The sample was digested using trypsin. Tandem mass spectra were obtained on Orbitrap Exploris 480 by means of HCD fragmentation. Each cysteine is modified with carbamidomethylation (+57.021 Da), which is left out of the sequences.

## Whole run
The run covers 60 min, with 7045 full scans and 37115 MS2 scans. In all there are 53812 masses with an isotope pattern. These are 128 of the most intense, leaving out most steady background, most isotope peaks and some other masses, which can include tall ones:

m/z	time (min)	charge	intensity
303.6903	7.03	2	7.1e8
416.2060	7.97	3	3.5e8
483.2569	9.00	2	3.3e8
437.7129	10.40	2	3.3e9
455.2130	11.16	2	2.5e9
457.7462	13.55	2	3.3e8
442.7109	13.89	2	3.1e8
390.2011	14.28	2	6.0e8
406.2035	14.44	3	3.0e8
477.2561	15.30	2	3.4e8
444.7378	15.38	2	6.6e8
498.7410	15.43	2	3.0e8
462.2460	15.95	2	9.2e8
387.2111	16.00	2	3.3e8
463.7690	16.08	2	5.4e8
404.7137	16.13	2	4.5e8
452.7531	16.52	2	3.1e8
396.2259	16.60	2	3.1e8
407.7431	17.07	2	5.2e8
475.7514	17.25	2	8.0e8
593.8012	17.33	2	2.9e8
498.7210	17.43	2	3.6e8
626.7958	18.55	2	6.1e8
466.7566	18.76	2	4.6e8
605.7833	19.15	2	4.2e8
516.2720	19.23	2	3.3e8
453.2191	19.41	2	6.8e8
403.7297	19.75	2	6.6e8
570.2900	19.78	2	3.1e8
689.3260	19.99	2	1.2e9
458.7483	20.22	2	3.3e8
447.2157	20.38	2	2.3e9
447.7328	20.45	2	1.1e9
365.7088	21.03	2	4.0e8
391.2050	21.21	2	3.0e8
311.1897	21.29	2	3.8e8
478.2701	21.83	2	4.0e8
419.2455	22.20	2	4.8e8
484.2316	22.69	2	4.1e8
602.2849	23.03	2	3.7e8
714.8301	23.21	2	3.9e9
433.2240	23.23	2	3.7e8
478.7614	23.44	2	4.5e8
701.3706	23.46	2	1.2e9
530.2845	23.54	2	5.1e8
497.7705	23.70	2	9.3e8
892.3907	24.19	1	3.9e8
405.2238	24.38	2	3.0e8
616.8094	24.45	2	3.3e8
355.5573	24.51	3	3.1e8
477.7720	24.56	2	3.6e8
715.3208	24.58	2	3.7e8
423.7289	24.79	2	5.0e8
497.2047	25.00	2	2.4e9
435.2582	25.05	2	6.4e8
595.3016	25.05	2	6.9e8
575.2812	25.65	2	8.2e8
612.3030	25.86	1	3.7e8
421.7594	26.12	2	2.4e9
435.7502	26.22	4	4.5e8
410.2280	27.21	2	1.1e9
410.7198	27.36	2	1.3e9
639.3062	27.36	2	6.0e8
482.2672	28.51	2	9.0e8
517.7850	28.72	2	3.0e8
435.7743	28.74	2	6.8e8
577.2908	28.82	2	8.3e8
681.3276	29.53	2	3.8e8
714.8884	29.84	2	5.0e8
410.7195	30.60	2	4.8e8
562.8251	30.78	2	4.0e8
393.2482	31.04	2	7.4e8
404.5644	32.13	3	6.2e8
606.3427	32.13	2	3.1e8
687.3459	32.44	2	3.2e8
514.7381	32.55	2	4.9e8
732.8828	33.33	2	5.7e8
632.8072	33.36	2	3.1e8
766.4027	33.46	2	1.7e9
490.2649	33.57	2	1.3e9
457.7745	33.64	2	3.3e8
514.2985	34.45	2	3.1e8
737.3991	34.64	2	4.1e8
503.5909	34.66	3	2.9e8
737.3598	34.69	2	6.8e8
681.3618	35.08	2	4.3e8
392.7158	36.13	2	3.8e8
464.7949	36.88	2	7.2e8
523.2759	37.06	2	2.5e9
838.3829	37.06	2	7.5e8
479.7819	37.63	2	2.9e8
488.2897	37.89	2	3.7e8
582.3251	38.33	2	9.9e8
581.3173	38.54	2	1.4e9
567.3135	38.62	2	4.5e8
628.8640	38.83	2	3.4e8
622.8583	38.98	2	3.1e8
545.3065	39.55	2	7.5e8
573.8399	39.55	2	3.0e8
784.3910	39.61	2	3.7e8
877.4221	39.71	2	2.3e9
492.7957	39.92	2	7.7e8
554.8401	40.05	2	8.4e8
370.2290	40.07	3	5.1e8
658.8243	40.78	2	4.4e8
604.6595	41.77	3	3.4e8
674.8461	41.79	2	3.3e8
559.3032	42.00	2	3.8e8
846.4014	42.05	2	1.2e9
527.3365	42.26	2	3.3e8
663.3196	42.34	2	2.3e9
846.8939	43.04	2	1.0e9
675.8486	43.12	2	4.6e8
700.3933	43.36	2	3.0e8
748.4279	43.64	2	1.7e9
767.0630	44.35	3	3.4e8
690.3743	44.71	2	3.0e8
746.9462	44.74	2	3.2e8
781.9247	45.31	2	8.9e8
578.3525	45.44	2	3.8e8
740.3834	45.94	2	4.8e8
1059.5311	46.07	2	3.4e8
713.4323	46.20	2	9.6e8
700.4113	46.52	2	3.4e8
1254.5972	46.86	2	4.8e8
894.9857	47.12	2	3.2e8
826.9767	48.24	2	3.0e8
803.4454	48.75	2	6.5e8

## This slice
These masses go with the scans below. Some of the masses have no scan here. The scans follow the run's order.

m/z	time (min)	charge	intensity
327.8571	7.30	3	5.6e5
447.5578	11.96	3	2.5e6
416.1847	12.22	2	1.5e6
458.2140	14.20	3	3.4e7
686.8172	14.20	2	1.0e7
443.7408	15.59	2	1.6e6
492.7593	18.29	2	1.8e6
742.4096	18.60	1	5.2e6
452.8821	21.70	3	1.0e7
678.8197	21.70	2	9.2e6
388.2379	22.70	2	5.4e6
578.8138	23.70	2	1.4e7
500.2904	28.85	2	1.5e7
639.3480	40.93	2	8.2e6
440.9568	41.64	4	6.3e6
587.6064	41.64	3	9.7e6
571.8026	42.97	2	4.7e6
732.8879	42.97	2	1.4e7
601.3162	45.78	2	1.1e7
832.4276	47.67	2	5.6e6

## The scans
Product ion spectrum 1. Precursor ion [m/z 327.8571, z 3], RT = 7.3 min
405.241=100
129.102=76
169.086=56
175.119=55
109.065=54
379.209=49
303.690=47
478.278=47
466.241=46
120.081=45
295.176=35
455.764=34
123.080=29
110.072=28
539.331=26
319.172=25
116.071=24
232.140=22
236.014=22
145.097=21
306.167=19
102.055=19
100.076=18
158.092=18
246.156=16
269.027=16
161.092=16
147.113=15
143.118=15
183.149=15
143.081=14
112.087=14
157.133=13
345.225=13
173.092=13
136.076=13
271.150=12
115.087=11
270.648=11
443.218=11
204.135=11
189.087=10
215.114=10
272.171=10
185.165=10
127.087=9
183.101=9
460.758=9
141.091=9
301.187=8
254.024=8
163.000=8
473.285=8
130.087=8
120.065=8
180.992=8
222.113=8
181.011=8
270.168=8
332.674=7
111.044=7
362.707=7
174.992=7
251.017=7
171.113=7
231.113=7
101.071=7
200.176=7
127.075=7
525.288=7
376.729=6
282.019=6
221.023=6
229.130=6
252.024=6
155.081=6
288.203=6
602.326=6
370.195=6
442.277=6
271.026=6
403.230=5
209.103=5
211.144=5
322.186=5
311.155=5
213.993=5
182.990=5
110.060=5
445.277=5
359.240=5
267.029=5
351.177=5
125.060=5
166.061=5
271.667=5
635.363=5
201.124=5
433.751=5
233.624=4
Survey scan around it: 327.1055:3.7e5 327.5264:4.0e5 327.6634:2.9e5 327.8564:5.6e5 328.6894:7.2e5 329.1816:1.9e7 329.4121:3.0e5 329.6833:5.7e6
Plausible peptides:
1) TALRDHLR (35%)
2) anything else (65%)
Explained peaks:
Imm-H	110.072
Imm-R-NH3	112.087
a2	145.097
b2-H2O	155.081
y1-NH3	158.092
b2	173.092
y1	175.119
y4++	270.648
y2	288.203
precursor-NH3+++	322.186
y6++	405.241
b4	442.277

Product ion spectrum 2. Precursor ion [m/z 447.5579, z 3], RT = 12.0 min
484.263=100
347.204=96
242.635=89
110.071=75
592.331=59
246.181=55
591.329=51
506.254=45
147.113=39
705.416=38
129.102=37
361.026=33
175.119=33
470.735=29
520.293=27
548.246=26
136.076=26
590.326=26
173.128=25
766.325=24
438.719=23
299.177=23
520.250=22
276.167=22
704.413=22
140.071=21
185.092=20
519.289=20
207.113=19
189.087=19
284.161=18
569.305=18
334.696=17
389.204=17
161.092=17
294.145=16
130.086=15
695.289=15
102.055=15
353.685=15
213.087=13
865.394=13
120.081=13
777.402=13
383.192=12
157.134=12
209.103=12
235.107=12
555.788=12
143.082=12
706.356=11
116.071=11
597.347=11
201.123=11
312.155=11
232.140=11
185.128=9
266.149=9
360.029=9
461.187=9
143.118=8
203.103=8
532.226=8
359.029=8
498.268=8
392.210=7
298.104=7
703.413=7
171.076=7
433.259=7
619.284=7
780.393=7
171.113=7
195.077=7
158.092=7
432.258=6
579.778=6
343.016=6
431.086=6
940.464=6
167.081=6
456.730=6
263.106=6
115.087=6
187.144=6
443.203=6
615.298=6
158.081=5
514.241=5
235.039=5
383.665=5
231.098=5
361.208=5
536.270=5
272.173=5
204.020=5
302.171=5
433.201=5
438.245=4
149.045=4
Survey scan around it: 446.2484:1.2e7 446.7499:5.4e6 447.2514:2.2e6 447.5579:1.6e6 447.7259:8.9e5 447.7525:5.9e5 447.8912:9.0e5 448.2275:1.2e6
Plausible peptides:
1) ETVAYAHAHDVK (99%)
Explained peaks:
a1	102.055
Imm-H	110.071
y1-H2O	129.102
y1-NH3	130.086
Imm-Y	136.076
y1	147.113
a2	203.103
b2-H2O	213.087
b2	231.098
y2	246.181
a3	302.171
b3-H2O	312.155
y6++	353.685
y3	361.208
b4-H2O	383.192
y7++	389.204
internal-AYAH	443.203
internal-HAHD	461.187
y8++	470.735
y4	498.268
y9++	506.254
b10++	548.246
y10++	555.788
y5	569.305
y7	777.402
y8	940.464
Further peaks fit a co-eluting peptide: STIASGTVR (2+, m/z 446.25): y1 175.119, b2 189.087, y4 432.258, y5 519.289, y6 590.326, y7 703.413

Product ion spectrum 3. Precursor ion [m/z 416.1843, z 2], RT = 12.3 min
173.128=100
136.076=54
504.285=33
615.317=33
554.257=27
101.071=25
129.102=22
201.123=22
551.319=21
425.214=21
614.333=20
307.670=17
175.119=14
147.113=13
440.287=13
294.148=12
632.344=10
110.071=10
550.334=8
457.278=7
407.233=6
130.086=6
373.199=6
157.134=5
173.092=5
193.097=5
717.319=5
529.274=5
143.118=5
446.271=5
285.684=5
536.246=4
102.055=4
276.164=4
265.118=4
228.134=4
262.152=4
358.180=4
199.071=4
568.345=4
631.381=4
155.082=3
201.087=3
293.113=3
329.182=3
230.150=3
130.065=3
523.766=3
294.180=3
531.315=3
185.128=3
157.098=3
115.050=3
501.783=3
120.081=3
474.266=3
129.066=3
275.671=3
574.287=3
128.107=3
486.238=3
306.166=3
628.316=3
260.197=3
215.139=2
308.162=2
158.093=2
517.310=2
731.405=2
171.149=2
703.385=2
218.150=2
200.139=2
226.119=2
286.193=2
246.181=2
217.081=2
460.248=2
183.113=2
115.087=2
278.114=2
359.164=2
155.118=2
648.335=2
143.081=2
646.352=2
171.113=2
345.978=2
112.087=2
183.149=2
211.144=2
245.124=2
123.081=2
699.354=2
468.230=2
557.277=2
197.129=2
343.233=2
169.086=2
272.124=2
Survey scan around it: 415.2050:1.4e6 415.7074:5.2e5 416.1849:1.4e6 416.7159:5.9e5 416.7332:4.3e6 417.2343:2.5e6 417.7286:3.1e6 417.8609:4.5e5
Plausible peptides:
1) GGYEYSR (95%)
Explained peaks:
Imm-E	102.055
Imm-R-NH3	112.087
b2	115.050
Imm-Y	136.076
y1-NH3	158.093
y1	175.119
y2-NH3	245.124
y2	262.152
b3	278.114
y5++	359.164
y3	425.214
y4-H2O	536.246
y4	554.257
y5	717.319
Further peaks fit a co-eluting peptide: TVQPLM(ox)K (2+, m/z 416.73): y1 147.113, b2 201.123, y2 294.148, b3 329.182, y3 407.233, y4 504.285, y5 632.344

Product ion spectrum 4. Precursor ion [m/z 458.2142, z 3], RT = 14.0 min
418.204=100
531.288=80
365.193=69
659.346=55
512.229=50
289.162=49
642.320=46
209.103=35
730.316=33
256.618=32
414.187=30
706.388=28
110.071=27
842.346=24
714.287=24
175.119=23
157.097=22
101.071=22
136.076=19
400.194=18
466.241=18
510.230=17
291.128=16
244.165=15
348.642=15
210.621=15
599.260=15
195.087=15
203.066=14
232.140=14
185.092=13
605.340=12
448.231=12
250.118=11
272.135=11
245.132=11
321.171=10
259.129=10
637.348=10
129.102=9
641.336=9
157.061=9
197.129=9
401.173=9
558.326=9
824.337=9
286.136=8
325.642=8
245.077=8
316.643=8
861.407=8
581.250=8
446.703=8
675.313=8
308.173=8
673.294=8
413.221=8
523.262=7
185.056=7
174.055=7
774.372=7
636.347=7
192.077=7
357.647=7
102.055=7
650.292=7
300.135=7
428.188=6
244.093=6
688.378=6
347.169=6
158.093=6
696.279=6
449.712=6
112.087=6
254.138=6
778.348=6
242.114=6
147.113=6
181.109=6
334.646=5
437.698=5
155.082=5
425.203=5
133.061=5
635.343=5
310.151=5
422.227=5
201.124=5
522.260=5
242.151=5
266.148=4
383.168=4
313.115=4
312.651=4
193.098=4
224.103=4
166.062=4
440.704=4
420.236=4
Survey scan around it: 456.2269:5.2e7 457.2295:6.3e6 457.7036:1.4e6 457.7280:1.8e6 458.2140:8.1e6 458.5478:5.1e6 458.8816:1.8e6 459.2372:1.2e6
Plausible peptides:
1) HGLGM(ox)SDQIENR (99%)
Explained peaks:
Imm-Q	101.071
Imm-E	102.055
Imm-H	110.071
Imm-R-NH3	112.087
y1-NH3	158.093
y1	175.119
internal-SD-H2O	185.056
b2	195.087
internal-SD	203.066
internal-QI	242.151
internal-DQ	244.093
b5++	256.618
y4++	266.148
y2-NH3	272.135
y2	289.162
b6-H2O++	291.128
b6++	300.135
b3	308.173
y5-H2O++	321.171
b7-H2O++	348.642
b7++	357.647
b4	365.193
y3-H2O	400.194
y3-NH3	401.173
y3	418.204
b5-CH4SO	448.231
b5	512.229
y4	531.288
b6-H2O	581.250
b6	599.260
y5-H2O	641.336
y5-NH3	642.320
b7-CH4SO	650.292
y5	659.346
b7-H2O	696.279
b7	714.287
y6	774.372
b8-CH4SO	778.348
b8-H2O	824.337
b8	842.346
y7	861.407

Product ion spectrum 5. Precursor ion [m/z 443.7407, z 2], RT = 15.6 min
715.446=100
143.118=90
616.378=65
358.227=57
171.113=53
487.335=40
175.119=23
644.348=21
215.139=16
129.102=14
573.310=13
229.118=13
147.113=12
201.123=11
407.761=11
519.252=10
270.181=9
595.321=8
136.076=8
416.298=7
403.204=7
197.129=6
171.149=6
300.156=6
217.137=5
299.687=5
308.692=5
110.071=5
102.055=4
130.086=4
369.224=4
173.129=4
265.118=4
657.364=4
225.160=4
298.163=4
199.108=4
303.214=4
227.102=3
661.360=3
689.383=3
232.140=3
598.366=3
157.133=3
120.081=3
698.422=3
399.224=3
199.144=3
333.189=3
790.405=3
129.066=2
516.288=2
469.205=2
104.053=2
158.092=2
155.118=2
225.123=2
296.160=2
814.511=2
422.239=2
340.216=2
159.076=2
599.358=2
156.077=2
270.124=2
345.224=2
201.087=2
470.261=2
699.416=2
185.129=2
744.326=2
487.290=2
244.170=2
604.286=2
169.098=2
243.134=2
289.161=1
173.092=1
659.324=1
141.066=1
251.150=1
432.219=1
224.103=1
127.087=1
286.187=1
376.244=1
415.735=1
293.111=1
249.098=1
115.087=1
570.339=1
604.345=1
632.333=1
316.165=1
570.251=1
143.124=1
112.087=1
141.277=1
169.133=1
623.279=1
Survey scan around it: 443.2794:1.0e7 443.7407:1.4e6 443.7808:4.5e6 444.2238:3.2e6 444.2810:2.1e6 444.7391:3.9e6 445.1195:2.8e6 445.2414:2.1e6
Plausible peptides:
1) EIAGINNR (90%)
Explained peaks:
a1	102.055
Imm-R-NH3	112.087
y1-NH3	158.092
y1	175.119
a2	215.139
b2-H2O	225.123
b2	243.134
y2	289.161
b3-H2O	296.160
y3	403.204
y4	516.288
y5	573.310
y6	644.348
Further peaks fit a co-eluting peptide: AVVEALKR (2+, m/z 443.28): b2 171.113, b3 270.181, y2 303.214, b4 399.224, y3 416.298, b5 470.261, y4 487.335, y5 616.378, y6 715.446, y7 814.511

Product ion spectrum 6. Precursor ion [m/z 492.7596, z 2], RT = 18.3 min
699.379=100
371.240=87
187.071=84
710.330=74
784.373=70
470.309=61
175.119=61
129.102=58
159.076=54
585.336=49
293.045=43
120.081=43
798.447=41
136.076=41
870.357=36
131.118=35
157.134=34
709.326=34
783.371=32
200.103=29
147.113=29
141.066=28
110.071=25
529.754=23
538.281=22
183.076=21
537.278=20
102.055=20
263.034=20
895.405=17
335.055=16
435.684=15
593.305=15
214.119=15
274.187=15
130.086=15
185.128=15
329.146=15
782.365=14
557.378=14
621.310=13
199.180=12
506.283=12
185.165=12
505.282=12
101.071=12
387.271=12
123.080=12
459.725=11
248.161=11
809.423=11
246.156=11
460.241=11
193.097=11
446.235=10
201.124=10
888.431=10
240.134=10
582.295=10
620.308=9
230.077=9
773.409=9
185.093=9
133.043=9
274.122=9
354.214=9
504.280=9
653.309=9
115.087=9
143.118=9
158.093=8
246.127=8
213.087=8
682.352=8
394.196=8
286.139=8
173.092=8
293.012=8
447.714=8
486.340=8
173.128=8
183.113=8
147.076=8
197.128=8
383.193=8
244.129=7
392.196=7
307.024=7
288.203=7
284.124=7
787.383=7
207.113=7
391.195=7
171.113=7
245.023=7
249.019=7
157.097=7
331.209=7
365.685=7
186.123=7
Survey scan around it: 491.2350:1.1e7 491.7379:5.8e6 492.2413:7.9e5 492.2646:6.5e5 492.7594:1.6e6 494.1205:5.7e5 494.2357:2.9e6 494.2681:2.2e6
Plausible peptides:
1) GEVNDVPVR (99%)
Explained peaks:
Imm-E	102.055
y1-NH3	158.093
a2	159.076
y1	175.119
b2	187.071
y2	274.187
b3	286.139
internal-VND	329.146
y3-NH3	354.214
y3	371.240
y4	470.309
y5	585.336
y6-NH3	682.352
y6	699.379
y7	798.447

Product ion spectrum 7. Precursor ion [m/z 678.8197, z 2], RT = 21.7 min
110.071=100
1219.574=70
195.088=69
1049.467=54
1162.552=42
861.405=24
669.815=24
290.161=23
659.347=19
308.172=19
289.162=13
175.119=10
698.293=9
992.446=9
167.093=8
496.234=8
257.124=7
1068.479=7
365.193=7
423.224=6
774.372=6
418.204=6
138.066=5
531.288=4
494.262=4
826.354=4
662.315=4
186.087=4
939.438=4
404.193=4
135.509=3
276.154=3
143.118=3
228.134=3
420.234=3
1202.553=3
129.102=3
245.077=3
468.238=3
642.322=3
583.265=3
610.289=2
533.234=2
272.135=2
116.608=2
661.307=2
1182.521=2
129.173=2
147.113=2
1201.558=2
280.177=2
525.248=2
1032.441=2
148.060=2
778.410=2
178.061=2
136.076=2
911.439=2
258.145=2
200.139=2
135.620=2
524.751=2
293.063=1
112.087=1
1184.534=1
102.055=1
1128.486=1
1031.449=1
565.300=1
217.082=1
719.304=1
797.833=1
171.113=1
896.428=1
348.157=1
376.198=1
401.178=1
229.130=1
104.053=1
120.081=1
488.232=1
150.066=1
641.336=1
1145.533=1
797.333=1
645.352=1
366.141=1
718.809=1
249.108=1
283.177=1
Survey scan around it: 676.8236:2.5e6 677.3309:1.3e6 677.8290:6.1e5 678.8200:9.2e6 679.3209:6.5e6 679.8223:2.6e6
Against scan 4, the neutral mass is about 16.00 Da lighter. The peaks in common include that scan's b4, y1, y2, y3, y4, y5, y6 and y7. Shifted by that mass: that scan's b5 to 496.234, b6 to 583.265, b7 to 698.293, b8 to 826.354.
Plausible peptides:
1) HGLGMSDQIENR (99%)
Explained peaks:
Imm-E	102.055
Imm-M	104.053
Imm-H	110.071
Imm-R-NH3	112.087
internal-GL-CO	143.118
a2	167.093
internal-GL	171.113
y1	175.119
b2	195.088
internal-GLG	228.134
y2-NH3	272.135
a3	280.177
y2	289.162
b3-H2O	290.161
b3	308.172
b4	365.193
y3-NH3	401.178
y3	418.204
a5	468.238
b5	496.234
y4	531.288
b6	583.265
y11++	610.289
y5-H2O	641.336
y5-NH3	642.322
y5	659.347
precursor-H2O++	669.815
b7	698.293
y6	774.372
b8	826.354
y7	861.405
a9	911.439
b9	939.438
y8	992.446
y9-H2O	1031.449
y9-NH3	1032.441
y9	1049.467
b10	1068.479
y10-NH3	1145.533
y10	1162.552
b11	1182.521
y11-H2O	1201.558
y11-NH3	1202.553
y11	1219.574

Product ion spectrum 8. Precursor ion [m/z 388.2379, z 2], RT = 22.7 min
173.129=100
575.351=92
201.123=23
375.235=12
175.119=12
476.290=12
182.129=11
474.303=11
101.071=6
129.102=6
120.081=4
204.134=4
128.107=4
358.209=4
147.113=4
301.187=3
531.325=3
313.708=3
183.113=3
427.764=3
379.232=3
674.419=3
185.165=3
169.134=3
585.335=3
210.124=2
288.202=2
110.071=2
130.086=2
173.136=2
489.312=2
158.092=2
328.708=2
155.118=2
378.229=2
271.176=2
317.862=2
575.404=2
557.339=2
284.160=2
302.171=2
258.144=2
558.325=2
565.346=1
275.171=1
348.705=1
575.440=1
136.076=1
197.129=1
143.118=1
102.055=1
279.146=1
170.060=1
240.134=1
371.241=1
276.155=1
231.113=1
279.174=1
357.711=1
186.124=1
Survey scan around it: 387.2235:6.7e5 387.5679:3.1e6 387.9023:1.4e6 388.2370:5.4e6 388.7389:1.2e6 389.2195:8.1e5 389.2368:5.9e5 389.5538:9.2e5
Plausible peptides:
1) TVTVSLR (99%)
Explained peaks:
y1-NH3	158.092
a2	173.129
y1	175.119
b2-H2O	183.113
b2	201.123
y2-NH3	271.176
y5-H2O++	279.174
b3-H2O	284.160
y2	288.202
b3	302.171
y6-H2O++	328.708
y3-NH3	358.209
y3	375.235
precursor-H2O++	379.232
y4	474.303
y5-H2O	557.339
y5-NH3	558.325
y5	575.351
y6	674.419

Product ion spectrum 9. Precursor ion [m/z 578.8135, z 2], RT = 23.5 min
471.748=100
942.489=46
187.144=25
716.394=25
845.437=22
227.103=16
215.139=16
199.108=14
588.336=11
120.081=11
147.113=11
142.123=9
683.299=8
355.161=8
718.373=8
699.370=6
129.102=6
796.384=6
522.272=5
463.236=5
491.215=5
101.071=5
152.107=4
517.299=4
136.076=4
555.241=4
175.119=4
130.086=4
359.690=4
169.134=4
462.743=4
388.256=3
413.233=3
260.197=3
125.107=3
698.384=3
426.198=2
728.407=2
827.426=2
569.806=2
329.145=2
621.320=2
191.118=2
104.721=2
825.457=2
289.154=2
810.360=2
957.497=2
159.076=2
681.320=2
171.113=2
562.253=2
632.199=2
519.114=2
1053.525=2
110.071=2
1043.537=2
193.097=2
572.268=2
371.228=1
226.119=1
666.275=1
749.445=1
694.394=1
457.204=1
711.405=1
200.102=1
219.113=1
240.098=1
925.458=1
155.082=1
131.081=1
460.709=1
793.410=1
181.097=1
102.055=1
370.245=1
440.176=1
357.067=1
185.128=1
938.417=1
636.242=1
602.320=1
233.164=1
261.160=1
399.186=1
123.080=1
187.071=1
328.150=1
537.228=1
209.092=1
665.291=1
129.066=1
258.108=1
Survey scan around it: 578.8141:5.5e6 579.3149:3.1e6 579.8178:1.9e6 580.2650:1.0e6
Plausible peptides:
1) LTPEQAEQIK (99%)
Explained peaks:
Imm-Q	101.071
Imm-E	102.055
y1-H2O	129.102
y1-NH3	130.086
y1	147.113
internal-TP-CO	171.113
internal-TP-H2O	181.097
a2	187.144
internal-TP	199.108
internal-QA	200.102
internal-PE-H2O	209.092
b2	215.139
internal-PE	227.103
internal-EQ-H2O	240.098
internal-EQ	258.108
y2	260.197
internal-TPE	328.150
internal-EQA	329.145
internal-PEQ	355.161
y3-H2O	370.245
y3-NH3	371.228
y3	388.256
internal-PEQA	426.198
internal-QAEQ	457.204
y8-H2O++	462.743
y8-NH3++	463.236
y8++	471.748
y4	517.299
y9++	522.272
internal-PEQAE	555.241
precursor-H2O++	569.806
y5	588.336
internal-PEQAEQ	683.299
y6-H2O	698.384
y6-NH3	699.370
y6	716.394
y7-H2O	827.426
y7	845.437
y8-NH3	925.458
y8	942.489
y9	1043.537

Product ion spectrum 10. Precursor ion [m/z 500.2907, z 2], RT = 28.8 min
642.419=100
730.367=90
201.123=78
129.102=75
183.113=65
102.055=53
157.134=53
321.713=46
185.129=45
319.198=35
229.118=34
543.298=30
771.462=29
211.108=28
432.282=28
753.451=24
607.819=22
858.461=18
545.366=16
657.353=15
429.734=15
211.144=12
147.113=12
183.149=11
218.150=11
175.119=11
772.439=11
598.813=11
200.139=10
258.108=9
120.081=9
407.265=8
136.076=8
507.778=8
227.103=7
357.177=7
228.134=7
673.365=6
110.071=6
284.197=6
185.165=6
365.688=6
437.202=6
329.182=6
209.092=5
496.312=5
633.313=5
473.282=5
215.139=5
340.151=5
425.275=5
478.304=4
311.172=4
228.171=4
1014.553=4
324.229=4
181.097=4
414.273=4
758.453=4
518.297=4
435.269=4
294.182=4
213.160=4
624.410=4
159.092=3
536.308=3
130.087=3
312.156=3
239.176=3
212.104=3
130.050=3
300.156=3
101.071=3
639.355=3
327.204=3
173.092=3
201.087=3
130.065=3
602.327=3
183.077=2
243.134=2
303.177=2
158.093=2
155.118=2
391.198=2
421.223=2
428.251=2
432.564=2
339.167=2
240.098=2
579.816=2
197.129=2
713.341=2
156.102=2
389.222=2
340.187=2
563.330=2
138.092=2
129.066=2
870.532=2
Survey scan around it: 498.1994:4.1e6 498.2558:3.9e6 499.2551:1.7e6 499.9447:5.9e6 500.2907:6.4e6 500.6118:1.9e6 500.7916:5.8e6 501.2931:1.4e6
Plausible peptides:
1) EVEPLLTAK (99%)
Explained peaks:
a1	102.055
y1-H2O	129.102
y1-NH3	130.087
y1	147.113
internal-TA	173.092
internal-PL-CO	183.149
internal-LT-H2O	197.129
y2-H2O	200.139
a2	201.123
internal-EP-H2O	209.092
b2-H2O	211.108
internal-PL	211.144
internal-LT	215.139
y2	218.150
internal-EP	227.103
b2	229.118
y3	319.198
y6++	321.713
internal-PLL	324.229
b3-H2O	340.151
internal-EPL	340.187
y4-H2O	414.273
internal-PLLT	425.275
y4	432.282
b4-H2O	437.202
internal-PLLTA	496.312
y5	545.366
y6-H2O	624.410
y6	642.419
y7-H2O	753.451
y7	771.462
y8	870.532
Further peaks fit a co-eluting peptide: ALVEAGVKPCGLGAR (3+, m/z 499.94): y1 175.119, b2 185.129, b3 284.197, y3 303.177, y5 473.282, y6 633.313, y7 730.367, y8 858.461, y10 1014.553

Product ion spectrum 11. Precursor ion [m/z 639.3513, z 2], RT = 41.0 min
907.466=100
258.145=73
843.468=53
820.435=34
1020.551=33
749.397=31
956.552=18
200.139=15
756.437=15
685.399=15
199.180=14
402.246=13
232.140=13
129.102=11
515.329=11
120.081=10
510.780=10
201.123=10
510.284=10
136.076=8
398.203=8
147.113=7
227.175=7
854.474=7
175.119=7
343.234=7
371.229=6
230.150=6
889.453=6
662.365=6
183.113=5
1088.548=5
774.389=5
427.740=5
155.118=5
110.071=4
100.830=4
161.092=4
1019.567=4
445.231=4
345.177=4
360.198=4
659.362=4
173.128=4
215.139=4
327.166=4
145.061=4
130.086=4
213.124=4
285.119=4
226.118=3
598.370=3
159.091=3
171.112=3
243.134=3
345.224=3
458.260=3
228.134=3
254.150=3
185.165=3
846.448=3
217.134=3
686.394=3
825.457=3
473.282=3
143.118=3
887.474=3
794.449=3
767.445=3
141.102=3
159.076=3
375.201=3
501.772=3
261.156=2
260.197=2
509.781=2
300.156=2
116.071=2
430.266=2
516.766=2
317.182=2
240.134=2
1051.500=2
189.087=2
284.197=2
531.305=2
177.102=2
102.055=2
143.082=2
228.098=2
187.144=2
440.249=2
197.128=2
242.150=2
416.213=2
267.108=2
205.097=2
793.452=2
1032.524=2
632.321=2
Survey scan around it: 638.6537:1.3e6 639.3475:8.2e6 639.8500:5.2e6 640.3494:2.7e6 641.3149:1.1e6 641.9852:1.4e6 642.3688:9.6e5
Plausible peptides:
1) SGIISASM(ox)LGLGR (90%)
Explained peaks:
internal-GI-CO	143.118
b2	145.061
internal-SA	159.076
internal-GI	171.112
internal-IS-CO	173.128
y1	175.119
internal-IS-H2O	183.113
internal-II-CO	199.180
internal-IS	201.123
internal-II	227.175
internal-GLG	228.134
a3	230.150
y2	232.140
b3-H2O	240.134
b3	258.145
internal-GII	284.197
a4	343.234
y3	345.224
b4	371.229
y7++	375.201
y4	402.246
a5	430.266
b5-H2O	440.249
y9-H2O++	445.231
b5	458.260
y10-H2O++	501.772
y10++	510.780
y5	515.329
y6-CH4SO	598.370
y6	662.365
y7-CH4SO	685.399
y7	749.397
y8-CH4SO	756.437
y8	820.435
y9-CH4SO	843.468
y9-H2O	889.453
y9	907.466
y10-CH4SO	956.552
y10	1020.551

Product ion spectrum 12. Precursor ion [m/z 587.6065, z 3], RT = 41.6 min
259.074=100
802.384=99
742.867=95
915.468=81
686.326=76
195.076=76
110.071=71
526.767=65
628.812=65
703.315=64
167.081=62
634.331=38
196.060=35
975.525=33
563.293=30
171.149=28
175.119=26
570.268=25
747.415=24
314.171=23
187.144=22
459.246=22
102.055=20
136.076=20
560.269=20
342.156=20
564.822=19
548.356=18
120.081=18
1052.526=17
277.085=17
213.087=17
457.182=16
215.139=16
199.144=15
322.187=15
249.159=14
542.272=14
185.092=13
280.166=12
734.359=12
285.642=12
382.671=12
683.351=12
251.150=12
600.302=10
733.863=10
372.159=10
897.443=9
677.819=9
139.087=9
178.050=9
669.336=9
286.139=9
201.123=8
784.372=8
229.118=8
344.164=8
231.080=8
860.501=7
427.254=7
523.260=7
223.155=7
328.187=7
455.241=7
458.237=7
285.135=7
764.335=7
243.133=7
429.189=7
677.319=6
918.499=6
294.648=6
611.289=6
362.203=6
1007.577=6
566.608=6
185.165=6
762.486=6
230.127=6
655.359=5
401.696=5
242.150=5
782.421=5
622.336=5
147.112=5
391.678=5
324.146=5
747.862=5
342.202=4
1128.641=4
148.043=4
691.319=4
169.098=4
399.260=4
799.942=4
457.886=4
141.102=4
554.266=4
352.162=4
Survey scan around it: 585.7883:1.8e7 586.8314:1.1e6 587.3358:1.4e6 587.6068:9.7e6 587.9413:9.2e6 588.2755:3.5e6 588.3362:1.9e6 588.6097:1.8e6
Plausible peptides:
1) EM(ox)LDGFHLVDEHFR (99%)
Explained peaks:
a1	102.055
Imm-H	110.071
Imm-F	120.081
y1	175.119
internal-LD-CO	201.123
b2-CH4SO	213.087
internal-HL-CO	223.155
internal-LD	229.118
y3++	230.127
internal-HL	251.150
b2-H2O	259.074
b2	277.085
internal-FH	285.135
y4-H2O++	285.642
internal-LDG	286.139
y4++	294.648
y2	322.187
internal-LVD	328.187
internal-GFH	342.156
y5++	352.162
b3-H2O	372.159
y6++	401.696
internal-GFHL	455.241
internal-DGFH	457.182
y11+++	457.886
y7++	458.237
y3	459.246
y8++	526.767
y9++	600.302
y10++	628.812
y11-H2O++	677.319
y11-H2O++ 13C	677.819
y11++	686.326
y5	703.315
y12-H2O++	733.863
y12-NH3++	734.359
y12++	742.867
y6-H2O	784.372
y6	802.384
y7	915.468
y8	1052.526

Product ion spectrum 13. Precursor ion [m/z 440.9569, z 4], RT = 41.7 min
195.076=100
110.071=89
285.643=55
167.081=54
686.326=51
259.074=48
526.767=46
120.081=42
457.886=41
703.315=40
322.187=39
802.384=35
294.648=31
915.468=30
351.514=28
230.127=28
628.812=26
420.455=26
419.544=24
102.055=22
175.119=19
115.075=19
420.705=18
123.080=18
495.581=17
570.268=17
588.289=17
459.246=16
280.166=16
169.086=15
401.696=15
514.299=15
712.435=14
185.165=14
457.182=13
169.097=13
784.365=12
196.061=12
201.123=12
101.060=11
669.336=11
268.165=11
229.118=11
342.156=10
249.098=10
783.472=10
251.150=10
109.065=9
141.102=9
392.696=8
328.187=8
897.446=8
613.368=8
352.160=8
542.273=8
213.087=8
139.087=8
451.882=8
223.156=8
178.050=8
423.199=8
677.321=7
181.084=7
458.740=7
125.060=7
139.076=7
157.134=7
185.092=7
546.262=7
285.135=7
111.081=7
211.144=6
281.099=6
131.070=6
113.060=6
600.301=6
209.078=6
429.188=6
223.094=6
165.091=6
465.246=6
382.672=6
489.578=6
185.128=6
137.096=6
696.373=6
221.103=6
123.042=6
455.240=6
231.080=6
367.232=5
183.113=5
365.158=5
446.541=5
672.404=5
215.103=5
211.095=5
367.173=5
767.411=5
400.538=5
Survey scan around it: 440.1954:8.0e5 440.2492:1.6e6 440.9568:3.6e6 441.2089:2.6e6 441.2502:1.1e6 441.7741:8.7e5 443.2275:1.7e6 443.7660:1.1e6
The same neutral mass as scan 12, at another charge and at about the same time. Recurring here: that scan's y6, y6++, y7, y8++, y9++, y10++, y11++ and y11+++.
Plausible peptides:
1) EM(ox)LDGFHLVDEHFR (99%)
Explained peaks:
a1	102.055
Imm-H	110.071
Imm-F	120.081
y1	175.119
internal-LD-CO	201.123
b2-CH4SO	213.087
internal-VD	215.103
internal-HL-CO	223.156
internal-LD	229.118
y3++	230.127
internal-HL	251.150
b2-H2O	259.074
internal-FH	285.135
y4-H2O++	285.643
y4++	294.648
y2	322.187
internal-LVD	328.187
internal-GFH	342.156
y8+++	351.514
y5++	352.160
y9+++	400.538
y6++	401.696
y10+++	419.544
internal-GFHL	455.240
internal-DGFH	457.182
y11+++	457.886
y3	459.246
internal-HLVD	465.246
y12+++	495.581
y8++	526.767
y4	588.289
y9++	600.301
y10++	628.812
y11-H2O++	677.321
y11++	686.326
y5	703.315
y6	802.384
y7	915.468

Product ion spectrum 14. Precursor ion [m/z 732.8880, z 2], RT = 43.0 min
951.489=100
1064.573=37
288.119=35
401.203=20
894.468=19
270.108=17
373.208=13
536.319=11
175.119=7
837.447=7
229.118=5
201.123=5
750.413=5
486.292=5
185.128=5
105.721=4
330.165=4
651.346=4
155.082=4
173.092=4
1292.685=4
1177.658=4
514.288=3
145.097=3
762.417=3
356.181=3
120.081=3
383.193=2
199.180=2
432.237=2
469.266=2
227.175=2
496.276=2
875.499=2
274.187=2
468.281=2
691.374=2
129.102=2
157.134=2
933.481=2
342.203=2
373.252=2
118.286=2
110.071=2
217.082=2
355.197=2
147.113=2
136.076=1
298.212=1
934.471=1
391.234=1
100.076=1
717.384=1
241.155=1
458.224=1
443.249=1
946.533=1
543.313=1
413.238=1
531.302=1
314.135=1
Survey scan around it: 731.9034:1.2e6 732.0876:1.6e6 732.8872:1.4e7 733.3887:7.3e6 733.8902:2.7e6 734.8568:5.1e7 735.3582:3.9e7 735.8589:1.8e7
Plausible peptides:
1) ATDLLGGSVDYVVR (99%)
Explained peaks:
Imm-Y	136.076
a2	145.097
b2-H2O	155.082
b2	173.092
y1	175.119
internal-LL-CO	199.180
internal-DL-CO	201.123
internal-TD	217.082
internal-LL	227.175
internal-DL	229.118
b3-H2O	270.108
y2	274.187
b3	288.119
internal-TDL	330.165
internal-DLL	342.203
a4	373.208
y3	373.252
b4-H2O	383.193
b4	401.203
internal-TDLL	443.249
a5	486.292
b5-H2O	496.276
b5	514.288
y4	536.319
y5	651.346
y6	750.413
y7	837.447
y8	894.468
y9-H2O	933.481
y9-NH3	934.471
y9	951.489
y10	1064.573
y11	1177.658
y12	1292.685

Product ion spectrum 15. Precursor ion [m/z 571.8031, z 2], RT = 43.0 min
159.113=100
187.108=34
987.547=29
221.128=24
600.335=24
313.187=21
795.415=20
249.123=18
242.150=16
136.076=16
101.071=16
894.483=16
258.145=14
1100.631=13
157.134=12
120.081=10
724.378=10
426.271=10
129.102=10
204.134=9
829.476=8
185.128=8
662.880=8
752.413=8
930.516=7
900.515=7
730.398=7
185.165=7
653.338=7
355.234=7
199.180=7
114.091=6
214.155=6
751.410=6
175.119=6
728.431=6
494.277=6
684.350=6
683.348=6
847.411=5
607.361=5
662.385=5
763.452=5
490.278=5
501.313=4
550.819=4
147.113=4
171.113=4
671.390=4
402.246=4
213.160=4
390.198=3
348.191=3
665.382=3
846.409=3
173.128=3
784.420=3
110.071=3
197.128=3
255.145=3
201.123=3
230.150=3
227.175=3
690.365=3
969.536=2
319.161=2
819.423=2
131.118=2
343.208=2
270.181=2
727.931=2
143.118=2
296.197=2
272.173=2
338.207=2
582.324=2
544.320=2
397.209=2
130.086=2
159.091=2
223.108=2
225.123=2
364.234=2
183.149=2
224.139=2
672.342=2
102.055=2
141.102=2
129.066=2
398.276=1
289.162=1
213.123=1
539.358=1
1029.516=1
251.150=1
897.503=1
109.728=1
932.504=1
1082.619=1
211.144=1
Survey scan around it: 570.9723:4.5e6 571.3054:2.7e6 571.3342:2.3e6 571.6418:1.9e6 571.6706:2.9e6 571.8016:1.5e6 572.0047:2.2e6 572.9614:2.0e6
Plausible peptides:
1) TFVAAYFAPR (99%)
Explained peaks:
Imm-F	120.081
Imm-Y	136.076
y1	175.119
a2	221.128
internal-VAA	242.150
b2	249.123
y2-NH3	255.145
y2	272.173
y3	343.208
b3	348.191
y4	490.278
y6	724.378
y7	795.415
y8	894.483
Further peaks fit a co-eluting peptide: AGRPTAEYLSYVLNR (3+, m/z 570.64): b2 129.066, y2 289.162, y3 402.246, y4 501.313, b7 683.348, y6 751.410, b8 846.409

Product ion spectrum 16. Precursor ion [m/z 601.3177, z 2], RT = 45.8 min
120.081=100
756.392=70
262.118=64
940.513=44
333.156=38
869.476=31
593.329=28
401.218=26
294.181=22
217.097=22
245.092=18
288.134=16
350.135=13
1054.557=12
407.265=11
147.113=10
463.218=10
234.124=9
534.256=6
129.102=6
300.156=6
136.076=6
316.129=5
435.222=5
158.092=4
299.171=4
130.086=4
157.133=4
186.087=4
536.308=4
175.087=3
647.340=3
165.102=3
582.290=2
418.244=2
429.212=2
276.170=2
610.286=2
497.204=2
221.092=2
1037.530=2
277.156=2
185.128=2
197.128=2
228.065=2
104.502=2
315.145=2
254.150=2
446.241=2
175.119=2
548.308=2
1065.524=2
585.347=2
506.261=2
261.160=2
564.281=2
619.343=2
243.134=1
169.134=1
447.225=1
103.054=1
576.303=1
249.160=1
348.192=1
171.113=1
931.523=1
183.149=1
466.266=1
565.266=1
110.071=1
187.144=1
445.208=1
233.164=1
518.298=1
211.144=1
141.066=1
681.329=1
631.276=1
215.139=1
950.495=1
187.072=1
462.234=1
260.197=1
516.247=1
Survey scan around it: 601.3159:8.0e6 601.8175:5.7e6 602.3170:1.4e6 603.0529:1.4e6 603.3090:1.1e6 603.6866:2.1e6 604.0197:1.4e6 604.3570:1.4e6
Plausible peptides:
1) FNALYGEIFK (99%)
Explained peaks:
Imm-F	120.081
y1-H2O	129.102
y1-NH3	130.086
Imm-Y	136.076
y1	147.113
internal-AL-CO	157.133
internal-NA-CO	158.092
internal-AL	185.128
internal-NA	186.087
internal-GE	187.072
internal-EI-CO	215.139
internal-YG	221.092
internal-IF-CO	233.164
a2	234.124
internal-EI	243.134
b2-NH3	245.092
internal-IF	261.160
b2	262.118
y2-H2O	276.170
y2-NH3	277.156
y2	294.181
internal-NAL	299.171
internal-GEI	300.156
b3-H2O	315.145
b3-NH3	316.129
b3	333.156
internal-ALY	348.192
internal-YGE	350.135
y3	407.265
a4	418.244
b4-NH3	429.212
b4	446.241
internal-GEIF	447.225
internal-NALY	462.234
internal-LYGE	463.218
y4-H2O	518.298
y4	536.308
y5-NH3	576.303
y5	593.329
y6	756.392
y7	869.476
y8	940.513
y9-NH3	1037.530
y9	1054.557

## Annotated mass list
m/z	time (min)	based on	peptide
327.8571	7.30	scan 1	TALRDHLR (only a guess)
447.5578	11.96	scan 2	ETVAYAHAHDVK
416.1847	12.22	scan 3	GGYEYSR
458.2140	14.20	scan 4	HGLGM(ox)SDQIENR
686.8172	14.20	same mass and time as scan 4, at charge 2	HGLGM(ox)SDQIENR
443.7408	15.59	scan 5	EIAGINNR
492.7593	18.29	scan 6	GEVNDVPVR
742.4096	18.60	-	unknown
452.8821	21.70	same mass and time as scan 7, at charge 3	HGLGMSDQIENR
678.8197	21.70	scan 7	HGLGMSDQIENR
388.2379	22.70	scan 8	TVTVSLR
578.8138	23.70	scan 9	LTPEQAEQIK
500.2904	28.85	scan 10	EVEPLLTAK
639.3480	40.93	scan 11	SGIISASM(ox)LGLGR
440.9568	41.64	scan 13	EM(ox)LDGFHLVDEHFR
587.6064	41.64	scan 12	EM(ox)LDGFHLVDEHFR
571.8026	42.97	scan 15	TFVAAYFAPR
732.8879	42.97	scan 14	ATDLLGGSVDYVVR
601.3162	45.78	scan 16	FNALYGEIFK
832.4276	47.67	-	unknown